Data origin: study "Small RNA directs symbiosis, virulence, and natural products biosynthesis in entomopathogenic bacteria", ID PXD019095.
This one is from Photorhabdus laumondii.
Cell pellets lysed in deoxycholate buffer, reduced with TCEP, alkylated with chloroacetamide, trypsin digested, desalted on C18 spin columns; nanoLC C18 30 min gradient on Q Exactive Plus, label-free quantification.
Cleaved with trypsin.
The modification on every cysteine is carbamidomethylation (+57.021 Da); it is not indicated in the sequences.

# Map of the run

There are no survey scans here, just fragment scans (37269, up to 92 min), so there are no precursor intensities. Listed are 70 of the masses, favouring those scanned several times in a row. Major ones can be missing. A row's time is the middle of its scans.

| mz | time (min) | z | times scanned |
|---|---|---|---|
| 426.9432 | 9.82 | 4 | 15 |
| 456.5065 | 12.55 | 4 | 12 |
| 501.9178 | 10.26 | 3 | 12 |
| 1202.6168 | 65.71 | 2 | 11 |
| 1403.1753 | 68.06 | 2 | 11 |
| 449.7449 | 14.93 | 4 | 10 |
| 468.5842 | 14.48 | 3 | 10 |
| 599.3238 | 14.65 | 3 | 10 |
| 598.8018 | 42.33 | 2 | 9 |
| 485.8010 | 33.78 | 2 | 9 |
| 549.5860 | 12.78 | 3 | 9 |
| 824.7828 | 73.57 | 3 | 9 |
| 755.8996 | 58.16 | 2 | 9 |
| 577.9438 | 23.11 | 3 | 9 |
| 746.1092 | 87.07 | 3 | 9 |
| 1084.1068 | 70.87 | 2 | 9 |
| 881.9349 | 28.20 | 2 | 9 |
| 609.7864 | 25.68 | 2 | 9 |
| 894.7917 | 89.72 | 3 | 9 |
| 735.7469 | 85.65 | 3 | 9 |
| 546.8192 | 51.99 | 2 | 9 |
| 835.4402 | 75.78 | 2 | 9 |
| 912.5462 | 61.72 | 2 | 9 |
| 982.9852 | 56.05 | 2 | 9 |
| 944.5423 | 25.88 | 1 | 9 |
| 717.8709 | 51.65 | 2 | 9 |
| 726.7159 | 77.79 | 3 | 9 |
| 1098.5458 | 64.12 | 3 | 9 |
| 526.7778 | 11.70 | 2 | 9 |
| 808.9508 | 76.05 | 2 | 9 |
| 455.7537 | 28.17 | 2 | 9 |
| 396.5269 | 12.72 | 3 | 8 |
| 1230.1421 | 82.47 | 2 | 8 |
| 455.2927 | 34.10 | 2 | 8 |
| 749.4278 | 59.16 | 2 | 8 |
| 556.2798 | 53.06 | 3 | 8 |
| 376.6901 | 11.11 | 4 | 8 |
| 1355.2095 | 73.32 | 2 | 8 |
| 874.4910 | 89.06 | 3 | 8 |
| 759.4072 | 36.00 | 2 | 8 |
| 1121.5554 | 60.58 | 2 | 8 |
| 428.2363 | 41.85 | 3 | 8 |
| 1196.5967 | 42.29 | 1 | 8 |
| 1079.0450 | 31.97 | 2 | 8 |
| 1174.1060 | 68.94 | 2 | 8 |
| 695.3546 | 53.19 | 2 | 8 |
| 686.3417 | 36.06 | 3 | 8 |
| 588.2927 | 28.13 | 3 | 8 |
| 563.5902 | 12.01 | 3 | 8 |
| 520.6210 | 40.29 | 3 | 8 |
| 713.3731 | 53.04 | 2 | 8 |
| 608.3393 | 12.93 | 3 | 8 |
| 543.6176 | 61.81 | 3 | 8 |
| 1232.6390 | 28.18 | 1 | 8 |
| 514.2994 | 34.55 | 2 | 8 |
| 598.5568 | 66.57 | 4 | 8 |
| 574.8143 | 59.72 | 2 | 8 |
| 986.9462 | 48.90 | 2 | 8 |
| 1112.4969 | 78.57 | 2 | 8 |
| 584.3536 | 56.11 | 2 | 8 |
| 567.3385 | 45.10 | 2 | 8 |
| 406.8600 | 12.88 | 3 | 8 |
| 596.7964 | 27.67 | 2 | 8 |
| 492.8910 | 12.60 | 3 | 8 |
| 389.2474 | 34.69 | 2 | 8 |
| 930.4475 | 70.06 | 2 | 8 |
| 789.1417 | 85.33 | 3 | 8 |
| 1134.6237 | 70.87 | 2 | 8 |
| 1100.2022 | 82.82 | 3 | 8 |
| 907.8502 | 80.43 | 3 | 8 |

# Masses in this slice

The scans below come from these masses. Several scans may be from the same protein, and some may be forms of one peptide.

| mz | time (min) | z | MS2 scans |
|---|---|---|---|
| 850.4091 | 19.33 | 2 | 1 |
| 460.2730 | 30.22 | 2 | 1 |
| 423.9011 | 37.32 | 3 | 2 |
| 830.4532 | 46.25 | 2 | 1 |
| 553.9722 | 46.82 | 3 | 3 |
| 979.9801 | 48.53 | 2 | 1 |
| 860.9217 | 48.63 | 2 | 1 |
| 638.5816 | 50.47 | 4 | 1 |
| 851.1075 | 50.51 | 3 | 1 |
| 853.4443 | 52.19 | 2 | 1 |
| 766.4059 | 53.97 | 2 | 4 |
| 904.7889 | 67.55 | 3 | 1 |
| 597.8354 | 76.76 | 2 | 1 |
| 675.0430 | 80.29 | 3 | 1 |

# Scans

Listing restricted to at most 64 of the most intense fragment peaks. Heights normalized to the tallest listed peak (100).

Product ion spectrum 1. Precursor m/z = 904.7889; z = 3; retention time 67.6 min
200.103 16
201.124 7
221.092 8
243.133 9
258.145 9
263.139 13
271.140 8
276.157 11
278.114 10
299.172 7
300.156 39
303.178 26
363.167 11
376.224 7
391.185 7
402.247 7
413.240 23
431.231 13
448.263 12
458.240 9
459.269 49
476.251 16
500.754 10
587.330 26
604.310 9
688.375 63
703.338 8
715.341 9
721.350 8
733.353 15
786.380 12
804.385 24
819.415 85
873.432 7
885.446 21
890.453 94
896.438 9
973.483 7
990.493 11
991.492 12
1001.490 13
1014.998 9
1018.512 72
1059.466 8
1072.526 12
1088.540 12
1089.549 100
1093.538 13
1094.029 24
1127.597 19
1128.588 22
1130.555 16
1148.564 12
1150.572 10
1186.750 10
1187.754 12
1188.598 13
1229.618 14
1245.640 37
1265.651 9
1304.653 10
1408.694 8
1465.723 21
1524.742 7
Proposed peptide: SAFGLQEAVSGTVGYGVAQAMTQGVQR
Estimated probability: 99%
From: Amino acid carrier protein (GPY51_01330, A0A6L9JMD0)
Assigned peaks:
303.18: y2
402.25: y3
459.27: y4
587.33: y5
688.38: y6
819.42: y7
890.45: y8
1018.51: y9
1089.55: y10
1245.64: y12
1408.69: y13
1465.72: y14
363.17: b4
476.25: b5
604.31: b6
733.35: b7
804.39: b8
990.49: b10
1148.56: b12
1304.65: b14
1524.74: b16
873.43: y8-NH3
1001.49: y9-NH3
500.75: y9-H2O++
1072.53: y10-NH3
896.44: y18-H2O++
458.24: b5-H2O
715.34: b7-H2O
786.38: b8-H2O
885.45: b9-H2O
1130.56: b12-H2O
1229.62: b13-H2O
448.26: a5
200.10: internal-AQ
201.12: internal-TV
221.09: internal-GY
258.15: internal-AVS
271.14: internal-AQA
278.11: internal-GYG
299.17: internal-GLQ
300.16: internal-EAV
991.49: b10 isotope

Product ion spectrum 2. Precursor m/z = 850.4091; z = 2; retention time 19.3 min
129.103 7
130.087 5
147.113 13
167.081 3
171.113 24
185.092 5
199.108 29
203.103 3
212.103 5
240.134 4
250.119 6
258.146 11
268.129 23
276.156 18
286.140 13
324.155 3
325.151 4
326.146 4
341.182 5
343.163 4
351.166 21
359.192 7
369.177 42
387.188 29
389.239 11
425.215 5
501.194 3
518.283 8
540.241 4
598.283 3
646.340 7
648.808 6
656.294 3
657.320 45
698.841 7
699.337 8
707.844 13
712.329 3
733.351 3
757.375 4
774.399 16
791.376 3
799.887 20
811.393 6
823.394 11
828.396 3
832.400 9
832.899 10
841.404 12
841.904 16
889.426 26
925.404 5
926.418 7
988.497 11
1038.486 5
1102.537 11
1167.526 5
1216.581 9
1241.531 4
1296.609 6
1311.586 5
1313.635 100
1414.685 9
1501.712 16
Proposed peptide: TPSTPNNVDQQEIEK
Estimated probability: 99%
From: Ubiquinone biosynthesis O-methyltransferase (ubiG, Q7N2M5)
Assigned peaks:
147.11: y1
276.16: y2
389.24: y3
518.28: y4
646.34: y5
774.40: y6
889.43: y7
988.50: y8
1102.54: y9
1216.58: y10
1313.64: y11
657.32: y11++
1414.69: y12
707.84: y12++
1501.71: y13
799.89: y14++
199.11: b2
286.14: b3
387.19: b4
598.28: b6
712.33: b7
811.39: b8
926.42: b9
1311.59: b12
129.10: y1-H2O
130.09: y1-NH3
757.38: y6-NH3
1296.61: y11-NH3
648.81: y11-NH3++
698.84: y12-H2O++
699.34: y12-NH3++
791.38: y14-NH3++
268.13: b3-H2O
369.18: b4-H2O
171.11: a2
258.15: a3
359.19: a4
841.40: parent-H2O++
841.90: parent-NH3++
167.08: internal-PS-H2O
185.09: internal-PS
212.10: internal-PN
326.15: internal-PNN
343.16: internal-VDQ
425.22: internal-PNNV
501.19: internal-DQQE
540.24: internal-PNNVD

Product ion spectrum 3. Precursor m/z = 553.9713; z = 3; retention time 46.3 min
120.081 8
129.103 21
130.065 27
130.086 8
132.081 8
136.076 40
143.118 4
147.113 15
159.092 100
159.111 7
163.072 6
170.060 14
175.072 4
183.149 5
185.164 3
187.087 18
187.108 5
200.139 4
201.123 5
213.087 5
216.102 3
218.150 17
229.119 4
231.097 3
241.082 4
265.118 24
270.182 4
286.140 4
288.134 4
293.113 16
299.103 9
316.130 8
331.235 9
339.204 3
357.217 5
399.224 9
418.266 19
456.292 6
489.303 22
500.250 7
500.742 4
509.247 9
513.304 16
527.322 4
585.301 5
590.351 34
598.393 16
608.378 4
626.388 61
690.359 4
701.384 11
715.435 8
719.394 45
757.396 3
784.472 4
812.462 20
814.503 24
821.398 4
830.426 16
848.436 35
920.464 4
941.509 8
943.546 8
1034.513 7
Proposed peptide: KVEVGIWEETASLAK
Estimated probability: 99%
From: Amino acid carrier protein (GPY51_01330, A0A6L9JMD0)
Assigned peaks:
147.11: y1
218.15: y2
331.24: y3
418.27: y4
489.30: y5
590.35: y6
719.39: y7
848.44: y8
1034.51: y9
357.22: b3
513.30: b5
626.39: b6
812.46: b7
941.51: b8
757.40: b14++
129.10: y1-H2O
130.09: y1-NH3
200.14: y2-H2O
201.12: y2-NH3
701.38: y7-H2O
830.43: y8-H2O
509.25: y9-NH3++
339.20: b3-H2O
608.38: b6-H2O
598.39: a6
784.47: a7
213.09: internal-ET-H2O
229.12: internal-VE
231.10: internal-ET
270.18: internal-VGI
286.14: internal-EVG
288.13: internal-WE-CO
316.13: internal-WE
399.22: internal-EVGI
159.09: imm. W

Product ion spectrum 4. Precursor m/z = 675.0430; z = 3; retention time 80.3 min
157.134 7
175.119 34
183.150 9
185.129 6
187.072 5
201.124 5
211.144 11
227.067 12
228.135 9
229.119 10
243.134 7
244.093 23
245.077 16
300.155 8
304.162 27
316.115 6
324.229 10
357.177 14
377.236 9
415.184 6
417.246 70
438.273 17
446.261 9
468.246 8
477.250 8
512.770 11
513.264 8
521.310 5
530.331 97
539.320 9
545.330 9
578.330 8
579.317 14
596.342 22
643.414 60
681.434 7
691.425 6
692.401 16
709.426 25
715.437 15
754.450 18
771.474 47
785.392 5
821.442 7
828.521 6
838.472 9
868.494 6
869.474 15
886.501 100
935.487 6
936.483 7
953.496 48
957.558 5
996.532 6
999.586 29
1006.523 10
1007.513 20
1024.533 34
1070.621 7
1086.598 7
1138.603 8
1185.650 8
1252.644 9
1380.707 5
Proposed peptide: unidentified
A peptide near this m/z would explain some peaks: LNVDAPTLLEELAVVGEIK (3+, m/z 675.05): b2 228.14, y4 446.26, b5 513.26, y5 545.33, y7 715.44, y8 828.52, y9 957.56, y10 1086.60

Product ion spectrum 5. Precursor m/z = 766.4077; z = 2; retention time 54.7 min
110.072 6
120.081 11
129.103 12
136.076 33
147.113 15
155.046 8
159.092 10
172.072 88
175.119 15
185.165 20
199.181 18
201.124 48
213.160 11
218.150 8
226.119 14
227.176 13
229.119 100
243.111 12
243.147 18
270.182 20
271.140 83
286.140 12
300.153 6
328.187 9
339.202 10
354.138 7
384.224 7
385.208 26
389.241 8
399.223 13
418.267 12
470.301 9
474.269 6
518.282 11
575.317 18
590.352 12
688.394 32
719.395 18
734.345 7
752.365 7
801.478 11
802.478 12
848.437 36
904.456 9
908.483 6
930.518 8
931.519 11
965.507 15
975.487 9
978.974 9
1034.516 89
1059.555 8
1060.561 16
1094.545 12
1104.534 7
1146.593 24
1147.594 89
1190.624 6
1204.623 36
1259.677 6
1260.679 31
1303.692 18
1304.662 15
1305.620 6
Compared with scan 3, this peptide measures about 128.09 Da lighter. Shared peaks include scan 3's y1, y2, y4, y6, y7, y8 and y9. Moved by the same mass: that scan's b5 to 385.21 (b4 here).
Proposed peptide: VEVGIWEETASLAK
Estimated probability: 99%
From: Amino acid carrier protein (GPY51_01330, A0A6L9JMD0)
Assigned peaks:
147.11: y1
218.15: y2
418.27: y4
590.35: y6
719.40: y7
848.44: y8
1034.52: y9
1147.59: y10
1204.62: y11
1303.69: y12
229.12: b2
328.19: b3
385.21: b4
129.10: y1-H2O
201.12: a2
270.18: internal-VGI
286.14: internal-EVG
399.22: internal-EVGI
159.09: imm. W

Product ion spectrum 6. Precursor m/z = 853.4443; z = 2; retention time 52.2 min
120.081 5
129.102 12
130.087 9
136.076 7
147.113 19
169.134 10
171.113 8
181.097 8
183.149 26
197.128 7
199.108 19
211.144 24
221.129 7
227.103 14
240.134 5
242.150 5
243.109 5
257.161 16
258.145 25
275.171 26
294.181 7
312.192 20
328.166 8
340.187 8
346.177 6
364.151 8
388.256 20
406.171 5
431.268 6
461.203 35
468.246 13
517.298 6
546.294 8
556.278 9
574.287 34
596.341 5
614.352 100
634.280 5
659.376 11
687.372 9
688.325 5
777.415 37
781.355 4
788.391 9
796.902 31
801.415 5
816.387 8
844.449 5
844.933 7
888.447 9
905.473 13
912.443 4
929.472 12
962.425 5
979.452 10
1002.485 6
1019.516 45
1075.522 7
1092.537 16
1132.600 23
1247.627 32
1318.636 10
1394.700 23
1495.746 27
Proposed peptide: LPTFDINQYPEIQK
Estimated probability: 99%
From: Amino acid carrier protein (GPY51_01330, A0A6L9JMD0)
Assigned peaks:
147.11: y1
275.17: y2
388.26: y3
517.30: y4
614.35: y5
777.42: y6
905.47: y7
1019.52: y8
1132.60: y9
1247.63: y10
1394.70: y11
1495.75: y12
796.90: y13++
211.14: b2
312.19: b3
574.29: b5
687.37: b6
801.42: b7
929.47: b8
1092.54: b9
1318.64: b11
129.10: y1-H2O
130.09: y1-NH3
257.16: y2-H2O
258.15: y2-NH3
596.34: y5-H2O
888.45: y7-NH3
1002.49: y8-NH3
788.39: y13-NH3++
294.18: b3-H2O
556.28: b5-H2O
912.44: b8-NH3
183.15: a2
546.29: a5
659.38: a6
844.93: parent-NH3++
171.11: internal-PT-CO
181.10: internal-PT-H2O
199.11: internal-PT
227.10: internal-PE
242.15: internal-IQ
243.11: internal-NQ
328.17: internal-PTF-H2O
340.19: internal-PEI
346.18: internal-PTF
364.15: internal-TFD
406.17: internal-NQY
461.20: internal-PTFD
468.25: internal-PEIQ
688.33: internal-PTFDIN
120.08: imm. F
136.08: imm. Y

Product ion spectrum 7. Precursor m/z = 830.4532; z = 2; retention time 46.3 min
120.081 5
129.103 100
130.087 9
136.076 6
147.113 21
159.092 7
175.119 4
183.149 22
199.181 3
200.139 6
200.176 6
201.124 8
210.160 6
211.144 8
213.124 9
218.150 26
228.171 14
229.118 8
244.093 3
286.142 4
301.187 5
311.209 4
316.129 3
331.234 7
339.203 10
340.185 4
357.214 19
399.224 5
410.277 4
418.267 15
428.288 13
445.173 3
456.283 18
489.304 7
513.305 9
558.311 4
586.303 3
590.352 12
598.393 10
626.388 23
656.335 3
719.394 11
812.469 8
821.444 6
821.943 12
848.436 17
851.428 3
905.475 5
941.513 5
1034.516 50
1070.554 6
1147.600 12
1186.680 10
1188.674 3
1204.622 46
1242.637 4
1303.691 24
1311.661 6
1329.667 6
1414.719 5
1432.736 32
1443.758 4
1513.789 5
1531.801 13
Same neutral mass as scan 3, in a different charge state and at about the same time. The peaks in common include scan 3's y2, y3, y4, y5, y6, y7, y8 and y9.
Proposed peptide: KVEVGIWEETASLAK
Estimated probability: 99%
From: Amino acid carrier protein (GPY51_01330, A0A6L9JMD0)
Assigned peaks:
147.11: y1
218.15: y2
331.23: y3
418.27: y4
489.30: y5
590.35: y6
719.39: y7
848.44: y8
1034.52: y9
1147.60: y10
1204.62: y11
1303.69: y12
1432.74: y13
1531.80: y14
228.17: b2
357.21: b3
456.28: b4
513.31: b5
626.39: b6
812.47: b7
941.51: b8
1070.55: b9
586.30: b10++
1242.64: b11
1329.67: b12
1513.79: b14
129.10: y1-H2O
130.09: y1-NH3
200.14: y2-H2O
201.12: y2-NH3
1414.72: y13-H2O
210.16: b2-H2O
211.14: b2-NH3
339.20: b3-H2O
340.19: b3-NH3
1311.66: b12-H2O
656.34: b12-H2O++
200.18: a2
428.29: a4
598.39: a6
821.44: parent-H2O++
821.94: parent-NH3++
229.12: internal-VE
286.14: internal-EVG
316.13: internal-WE
399.22: internal-EVGI
445.17: internal-WEE
159.09: imm. W

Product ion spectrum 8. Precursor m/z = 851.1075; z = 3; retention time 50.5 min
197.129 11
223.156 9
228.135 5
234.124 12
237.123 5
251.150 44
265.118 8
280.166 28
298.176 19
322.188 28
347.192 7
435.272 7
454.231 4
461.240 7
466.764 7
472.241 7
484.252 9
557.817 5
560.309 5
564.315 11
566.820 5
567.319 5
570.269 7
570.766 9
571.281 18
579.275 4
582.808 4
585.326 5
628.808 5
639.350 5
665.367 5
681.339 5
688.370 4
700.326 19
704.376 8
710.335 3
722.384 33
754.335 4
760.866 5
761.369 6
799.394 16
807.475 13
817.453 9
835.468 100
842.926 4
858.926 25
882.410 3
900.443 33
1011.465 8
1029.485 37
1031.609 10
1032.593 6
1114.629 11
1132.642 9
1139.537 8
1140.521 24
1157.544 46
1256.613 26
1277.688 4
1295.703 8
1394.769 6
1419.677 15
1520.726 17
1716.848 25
Proposed peptide: LHALETGIPVTYVQETVESHAEK
Estimated probability: 99%
From: Ubiquinone biosynthesis O-methyltransferase (ubiG, Q7N2M5)
Assigned peaks:
347.19: y3
484.25: y4
571.28: y5
700.33: y6
799.39: y7
900.44: y8
1029.49: y9
1157.54: y10
579.28: y10++
1256.61: y11
628.81: y11++
1419.68: y12
710.34: y12++
1520.73: y13
760.87: y13++
1716.85: y15
858.93: y15++
251.15: b2
322.19: b3
435.27: b4
564.32: b5
665.37: b6
722.38: b7
835.47: b8
466.76: b9++
1132.64: b11
566.82: b11++
1295.70: b12
1394.77: b13
1139.54: y10-H2O
1140.52: y10-NH3
570.27: y10-H2O++
570.77: y10-NH3++
704.38: b7-H2O
817.45: b8-H2O
1114.63: b11-H2O
557.82: b11-H2O++
1277.69: b12-H2O
639.35: b12-H2O++
223.16: a2
807.48: a8
197.13: internal-PV
228.14: internal-VQ
237.12: internal-TY-CO
265.12: internal-TY
280.17: internal-PVT-H2O
298.18: internal-PVT
461.24: internal-PVTY
560.31: internal-PVTYV
688.37: internal-PVTYVQ
567.32: b11++ isotope
761.37: y13++ isotope

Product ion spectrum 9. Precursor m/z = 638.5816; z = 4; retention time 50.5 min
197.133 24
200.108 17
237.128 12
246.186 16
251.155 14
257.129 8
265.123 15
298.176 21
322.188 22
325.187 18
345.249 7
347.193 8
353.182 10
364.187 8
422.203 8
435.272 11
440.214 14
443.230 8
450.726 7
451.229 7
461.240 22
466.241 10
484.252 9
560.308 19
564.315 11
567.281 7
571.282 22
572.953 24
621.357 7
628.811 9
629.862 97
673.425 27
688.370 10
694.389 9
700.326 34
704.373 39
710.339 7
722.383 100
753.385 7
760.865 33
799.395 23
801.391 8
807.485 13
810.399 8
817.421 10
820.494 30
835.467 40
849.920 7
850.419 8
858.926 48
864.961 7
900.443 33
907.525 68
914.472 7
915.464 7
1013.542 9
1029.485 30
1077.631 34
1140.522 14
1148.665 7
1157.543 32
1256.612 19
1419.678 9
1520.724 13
Same neutral mass as scan 8, at another charge and at about the same time. The peaks in common include scan 8's y10, y11, y11++, y12, y12++, y13, y13++ and y15++.
Proposed peptide: LHALETGIPVTYVQETVESHAEK
Estimated probability: 99%
From: Ubiquinone biosynthesis O-methyltransferase (ubiG, Q7N2M5)
Assigned peaks:
347.19: y3
484.25: y4
571.28: y5
700.33: y6
799.40: y7
900.44: y8
450.73: y8++
1029.49: y9
1157.54: y10
1256.61: y11
628.81: y11++
1419.68: y12
710.34: y12++
1520.72: y13
760.87: y13++
810.40: y14++
858.93: y15++
572.95: y15+++
915.46: y16++
322.19: b3
435.27: b4
564.32: b5
722.38: b7
835.47: b8
466.24: y4-H2O
1140.52: y10-NH3
801.39: y14-H2O++
849.92: y15-H2O++
850.42: y15-NH3++
704.37: b7-H2O
694.39: a7
265.12: internal-TY
298.18: internal-PVT
364.19: internal-VTY
451.23: internal-HALE
461.24: internal-PVTY
560.31: internal-PVTYV
688.37: internal-PVTYVQ
Likely co-fragmented peptide: QAGLSFSQLVVK (2+, m/z 638.87): y2 246.19, b3 257.13, y3 345.25, y6 673.43, y7 820.49, y8 907.53, y10 1077.63, y11 1148.67

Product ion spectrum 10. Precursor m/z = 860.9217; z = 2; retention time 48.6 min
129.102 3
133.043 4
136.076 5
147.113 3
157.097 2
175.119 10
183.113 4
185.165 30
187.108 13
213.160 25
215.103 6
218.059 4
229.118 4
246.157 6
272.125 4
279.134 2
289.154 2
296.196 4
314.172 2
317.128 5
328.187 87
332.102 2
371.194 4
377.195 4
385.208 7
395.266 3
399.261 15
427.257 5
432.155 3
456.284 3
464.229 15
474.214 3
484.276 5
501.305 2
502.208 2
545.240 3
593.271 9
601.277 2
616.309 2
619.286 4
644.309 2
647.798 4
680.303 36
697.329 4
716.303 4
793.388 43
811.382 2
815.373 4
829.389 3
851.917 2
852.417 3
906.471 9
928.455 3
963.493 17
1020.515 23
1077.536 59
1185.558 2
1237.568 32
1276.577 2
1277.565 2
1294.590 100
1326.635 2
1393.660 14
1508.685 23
Proposed peptide: VLDVGCGGGILSESMAR
Estimated probability: 99%
From: Ubiquinone biosynthesis O-methyltransferase (ubiG, Q7N2M5)
Assigned peaks:
175.12: y1
246.16: y2
377.20: y3
464.23: y4
593.27: y5
680.30: y6
793.39: y7
906.47: y8
963.49: y9
1020.52: y10
1077.54: y11
1237.57: y12
619.29: y12++
1294.59: y13
647.80: y13++
1393.66: y14
697.33: y14++
1508.69: y15
811.38: y16++
213.16: b2
328.19: b3
427.26: b4
484.28: b5
644.31: b6
815.37: b9
928.46: b10
1276.58: y13-H2O
1277.57: y13-NH3
1326.64: b14-H2O
185.17: a2
399.26: a4
456.28: a5
616.31: a6
851.92: parent-H2O++
852.42: parent-NH3++
129.10: internal-VG-CO
157.10: internal-VG
187.11: internal-DV-CO
215.10: internal-DV
218.06: internal-GC
229.12: internal-LD
272.13: internal-DVG
317.13: internal-VGC
332.10: internal-GCGG
385.21: internal-LDVG
432.16: internal-DVGC
133.04: imm. C(cam)

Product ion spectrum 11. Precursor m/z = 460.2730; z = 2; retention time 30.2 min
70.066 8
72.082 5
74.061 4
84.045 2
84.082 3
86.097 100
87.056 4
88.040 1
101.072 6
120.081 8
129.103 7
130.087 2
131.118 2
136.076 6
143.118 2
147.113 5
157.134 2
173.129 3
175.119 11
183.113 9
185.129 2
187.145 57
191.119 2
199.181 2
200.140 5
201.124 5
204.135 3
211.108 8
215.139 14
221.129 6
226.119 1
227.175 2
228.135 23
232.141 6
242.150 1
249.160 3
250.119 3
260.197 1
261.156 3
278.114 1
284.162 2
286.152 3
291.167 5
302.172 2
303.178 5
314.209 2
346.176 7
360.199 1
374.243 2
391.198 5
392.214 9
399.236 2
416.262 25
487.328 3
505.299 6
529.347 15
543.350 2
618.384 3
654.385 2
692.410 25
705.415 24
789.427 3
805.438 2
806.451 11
Proposed peptide: LNYILQR
Estimated probability: 99%
From: Ubiquinone biosynthesis O-methyltransferase (ubiG, Q7N2M5)
Assigned peaks:
175.12: y1
303.18: y2
416.26: y3
529.35: y4
692.41: y5
806.45: y6
228.14: b2
391.20: b3
286.15: y2-NH3
399.24: y3-NH3
789.43: y6-NH3
211.11: b2-NH3
200.14: a2
199.18: internal-IL-CO
227.18: internal-IL
242.15: internal-LQ
250.12: internal-NY-CO
278.11: internal-NY
84.05: imm. Q-NH3
86.10: imm. L/I
87.06: imm. N
101.07: imm. Q
136.08: imm. Y
Likely co-fragmented peptide: TLSLITSGK (2+, m/z 460.28): y1 147.11, y2 204.14, b2 215.14, y3 291.17, b3 302.17, y4 392.21, y5 505.30, y6 618.38, y7 705.42

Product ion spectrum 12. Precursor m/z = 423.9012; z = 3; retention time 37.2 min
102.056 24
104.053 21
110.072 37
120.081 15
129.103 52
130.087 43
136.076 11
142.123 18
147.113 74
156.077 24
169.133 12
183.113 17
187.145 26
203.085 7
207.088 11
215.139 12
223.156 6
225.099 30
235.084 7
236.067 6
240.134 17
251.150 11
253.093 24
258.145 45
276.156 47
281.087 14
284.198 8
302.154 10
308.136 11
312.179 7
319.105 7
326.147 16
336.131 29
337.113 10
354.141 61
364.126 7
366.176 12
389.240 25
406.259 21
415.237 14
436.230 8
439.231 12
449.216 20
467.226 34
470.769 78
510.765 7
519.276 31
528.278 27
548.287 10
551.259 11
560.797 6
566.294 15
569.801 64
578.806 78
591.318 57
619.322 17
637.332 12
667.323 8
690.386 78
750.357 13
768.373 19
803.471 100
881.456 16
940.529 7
Proposed peptide: QKHAWVM[+15.9949]RVV
Estimated probability: 60%
Not ruled out: RVFNHPEIEK as its M+1 isotope 10%; other 30%
More than one peptide fits the precursor and some of the fragments.
From: DUF1480 family protein (GPY51_20530, A0A6L9JTL2), if the peptide is right
Assigned peaks for the leading candidate:
449.22: b7++
240.13: b2-NH3
120.08: b2-H2O++
104.05: imm. M
110.07: imm. H

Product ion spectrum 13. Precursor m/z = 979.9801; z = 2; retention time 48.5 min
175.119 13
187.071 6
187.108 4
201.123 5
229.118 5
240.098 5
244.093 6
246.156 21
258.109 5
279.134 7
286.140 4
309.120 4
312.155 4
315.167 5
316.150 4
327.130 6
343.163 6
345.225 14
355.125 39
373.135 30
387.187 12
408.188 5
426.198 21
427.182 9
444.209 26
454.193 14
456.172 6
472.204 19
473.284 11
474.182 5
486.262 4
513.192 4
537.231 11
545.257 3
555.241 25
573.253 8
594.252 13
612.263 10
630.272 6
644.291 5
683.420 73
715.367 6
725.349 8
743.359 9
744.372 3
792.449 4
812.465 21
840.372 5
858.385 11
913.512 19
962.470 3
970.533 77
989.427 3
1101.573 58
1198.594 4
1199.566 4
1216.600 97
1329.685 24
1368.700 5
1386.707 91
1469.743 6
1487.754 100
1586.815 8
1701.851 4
Proposed peptide: EGADVTGLDMGTEPLQVAR
Estimated probability: 99%
From: Ubiquinone biosynthesis O-methyltransferase (ubiG, Q7N2M5)
Assigned peaks:
175.12: y1
246.16: y2
345.23: y3
473.28: y4
683.42: y6
812.47: y7
913.51: y8
970.53: y9
1101.57: y10
1216.60: y11
1329.69: y12
1386.71: y13
1487.75: y14
1586.82: y15
1701.85: y16
187.07: b2
258.11: b3
373.14: b4
472.20: b5
573.25: b6
630.27: b7
743.36: b8
858.39: b9
989.43: b10
1198.59: y11-H2O
1199.57: y11-NH3
1368.70: y13-H2O
1469.74: y14-H2O
240.10: b3-H2O
355.13: b4-H2O
454.19: b5-H2O
555.24: b6-H2O
612.26: b7-H2O
725.35: b8-H2O
840.37: b9-H2O
444.21: a5
545.26: a6
715.37: a8
201.12: internal-VT
229.12: internal-LD
244.09: internal-GAD
286.14: internal-ADV
316.15: internal-DVT
343.16: internal-GADV
387.19: internal-ADVT
744.37: b8 isotope

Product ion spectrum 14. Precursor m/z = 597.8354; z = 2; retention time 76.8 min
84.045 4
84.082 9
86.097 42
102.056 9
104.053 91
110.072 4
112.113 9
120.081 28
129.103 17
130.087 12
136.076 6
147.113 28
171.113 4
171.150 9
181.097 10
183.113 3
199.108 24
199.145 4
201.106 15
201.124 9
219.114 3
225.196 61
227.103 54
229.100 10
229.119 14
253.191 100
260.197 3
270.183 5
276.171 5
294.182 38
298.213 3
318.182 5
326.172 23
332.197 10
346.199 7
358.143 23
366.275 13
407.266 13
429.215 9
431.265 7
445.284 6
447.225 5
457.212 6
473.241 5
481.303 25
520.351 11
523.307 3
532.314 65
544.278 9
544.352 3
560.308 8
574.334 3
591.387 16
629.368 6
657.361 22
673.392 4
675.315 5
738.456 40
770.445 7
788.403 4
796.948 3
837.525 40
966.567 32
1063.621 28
Proposed peptide: MPEVFALIFK
Estimated probability: 99%
From: Amino acid carrier protein (GPY51_01330, A0A6L9JMD0)
Assigned peaks:
147.11: y1
294.18: y2
407.27: y3
520.35: y4
591.39: y5
738.46: y6
837.53: y7
966.57: y8
1063.62: y9
532.31: y9++
229.10: b2
358.14: b3
457.21: b4
675.32: b6
788.40: b7
129.10: y1-H2O
130.09: y1-NH3
276.17: y2-H2O
523.31: y9-H2O++
201.11: a2
429.22: a4
199.11: internal-PE-CO
201.12: internal-EV-CO
219.11: internal-FA
227.10: internal-PE
229.12: internal-EV
298.21: internal-ALI
318.18: internal-VFA
326.17: internal-PEV
332.20: internal-FAL
431.27: internal-VFAL
445.28: internal-FALI
447.23: internal-EVFA
473.24: internal-PEVF
544.28: internal-PEVFA
657.36: internal-PEVFAL
84.05: imm. E-H2O
84.08: imm. K-NH3
86.10: imm. L/I
102.06: imm. E
104.05: imm. M
120.08: imm. F

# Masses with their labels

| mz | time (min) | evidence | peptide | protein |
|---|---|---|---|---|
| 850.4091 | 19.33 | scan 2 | TPSTPNNVDQQEIEK | ubiG |
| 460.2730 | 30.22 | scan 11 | LNYILQR | ubiG |
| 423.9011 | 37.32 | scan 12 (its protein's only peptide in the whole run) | QKHAWVM[+15.9949]RVV (uncertain) | DUF1480 family protein (A0A6L9JTL2), if the peptide is right (rests on one peptide) |
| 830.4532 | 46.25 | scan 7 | KVEVGIWEETASLAK | Amino acid carrier protein (A0A6L9JMD0) |
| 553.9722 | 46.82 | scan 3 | KVEVGIWEETASLAK | Amino acid carrier protein (A0A6L9JMD0) |
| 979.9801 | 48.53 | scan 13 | EGADVTGLDMGTEPLQVAR | ubiG |
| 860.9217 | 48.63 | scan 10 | VLDVGCGGGILSESMAR | ubiG |
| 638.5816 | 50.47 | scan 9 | LHALETGIPVTYVQETVESHAEK | ubiG |
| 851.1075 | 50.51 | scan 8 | LHALETGIPVTYVQETVESHAEK | ubiG |
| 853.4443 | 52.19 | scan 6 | LPTFDINQYPEIQK | Amino acid carrier protein (A0A6L9JMD0) |
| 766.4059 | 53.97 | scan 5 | VEVGIWEETASLAK | Amino acid carrier protein (A0A6L9JMD0) |
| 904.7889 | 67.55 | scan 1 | SAFGLQEAVSGTVGYGVAQAMTQGVQR | Amino acid carrier protein (A0A6L9JMD0) |
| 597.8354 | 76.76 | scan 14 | MPEVFALIFK | Amino acid carrier protein (A0A6L9JMD0) |
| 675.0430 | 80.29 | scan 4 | unknown | - |

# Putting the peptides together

- Scans 1, 3, 5, 6, 7 and 14: 5 peptides of Amino acid carrier protein (GPY51_01330, A0A6L9JMD0). These scans cover residues 230-266 and 451-479 of its 487 residues.
- Scans 2, 8, 9, 10, 11 and 13: 5 peptides of Ubiquinone biosynthesis O-methyltransferase (ubiG, Q7N2M5). These scans cover residues 5-19, 45-51 and 60-118 of its 240 residues.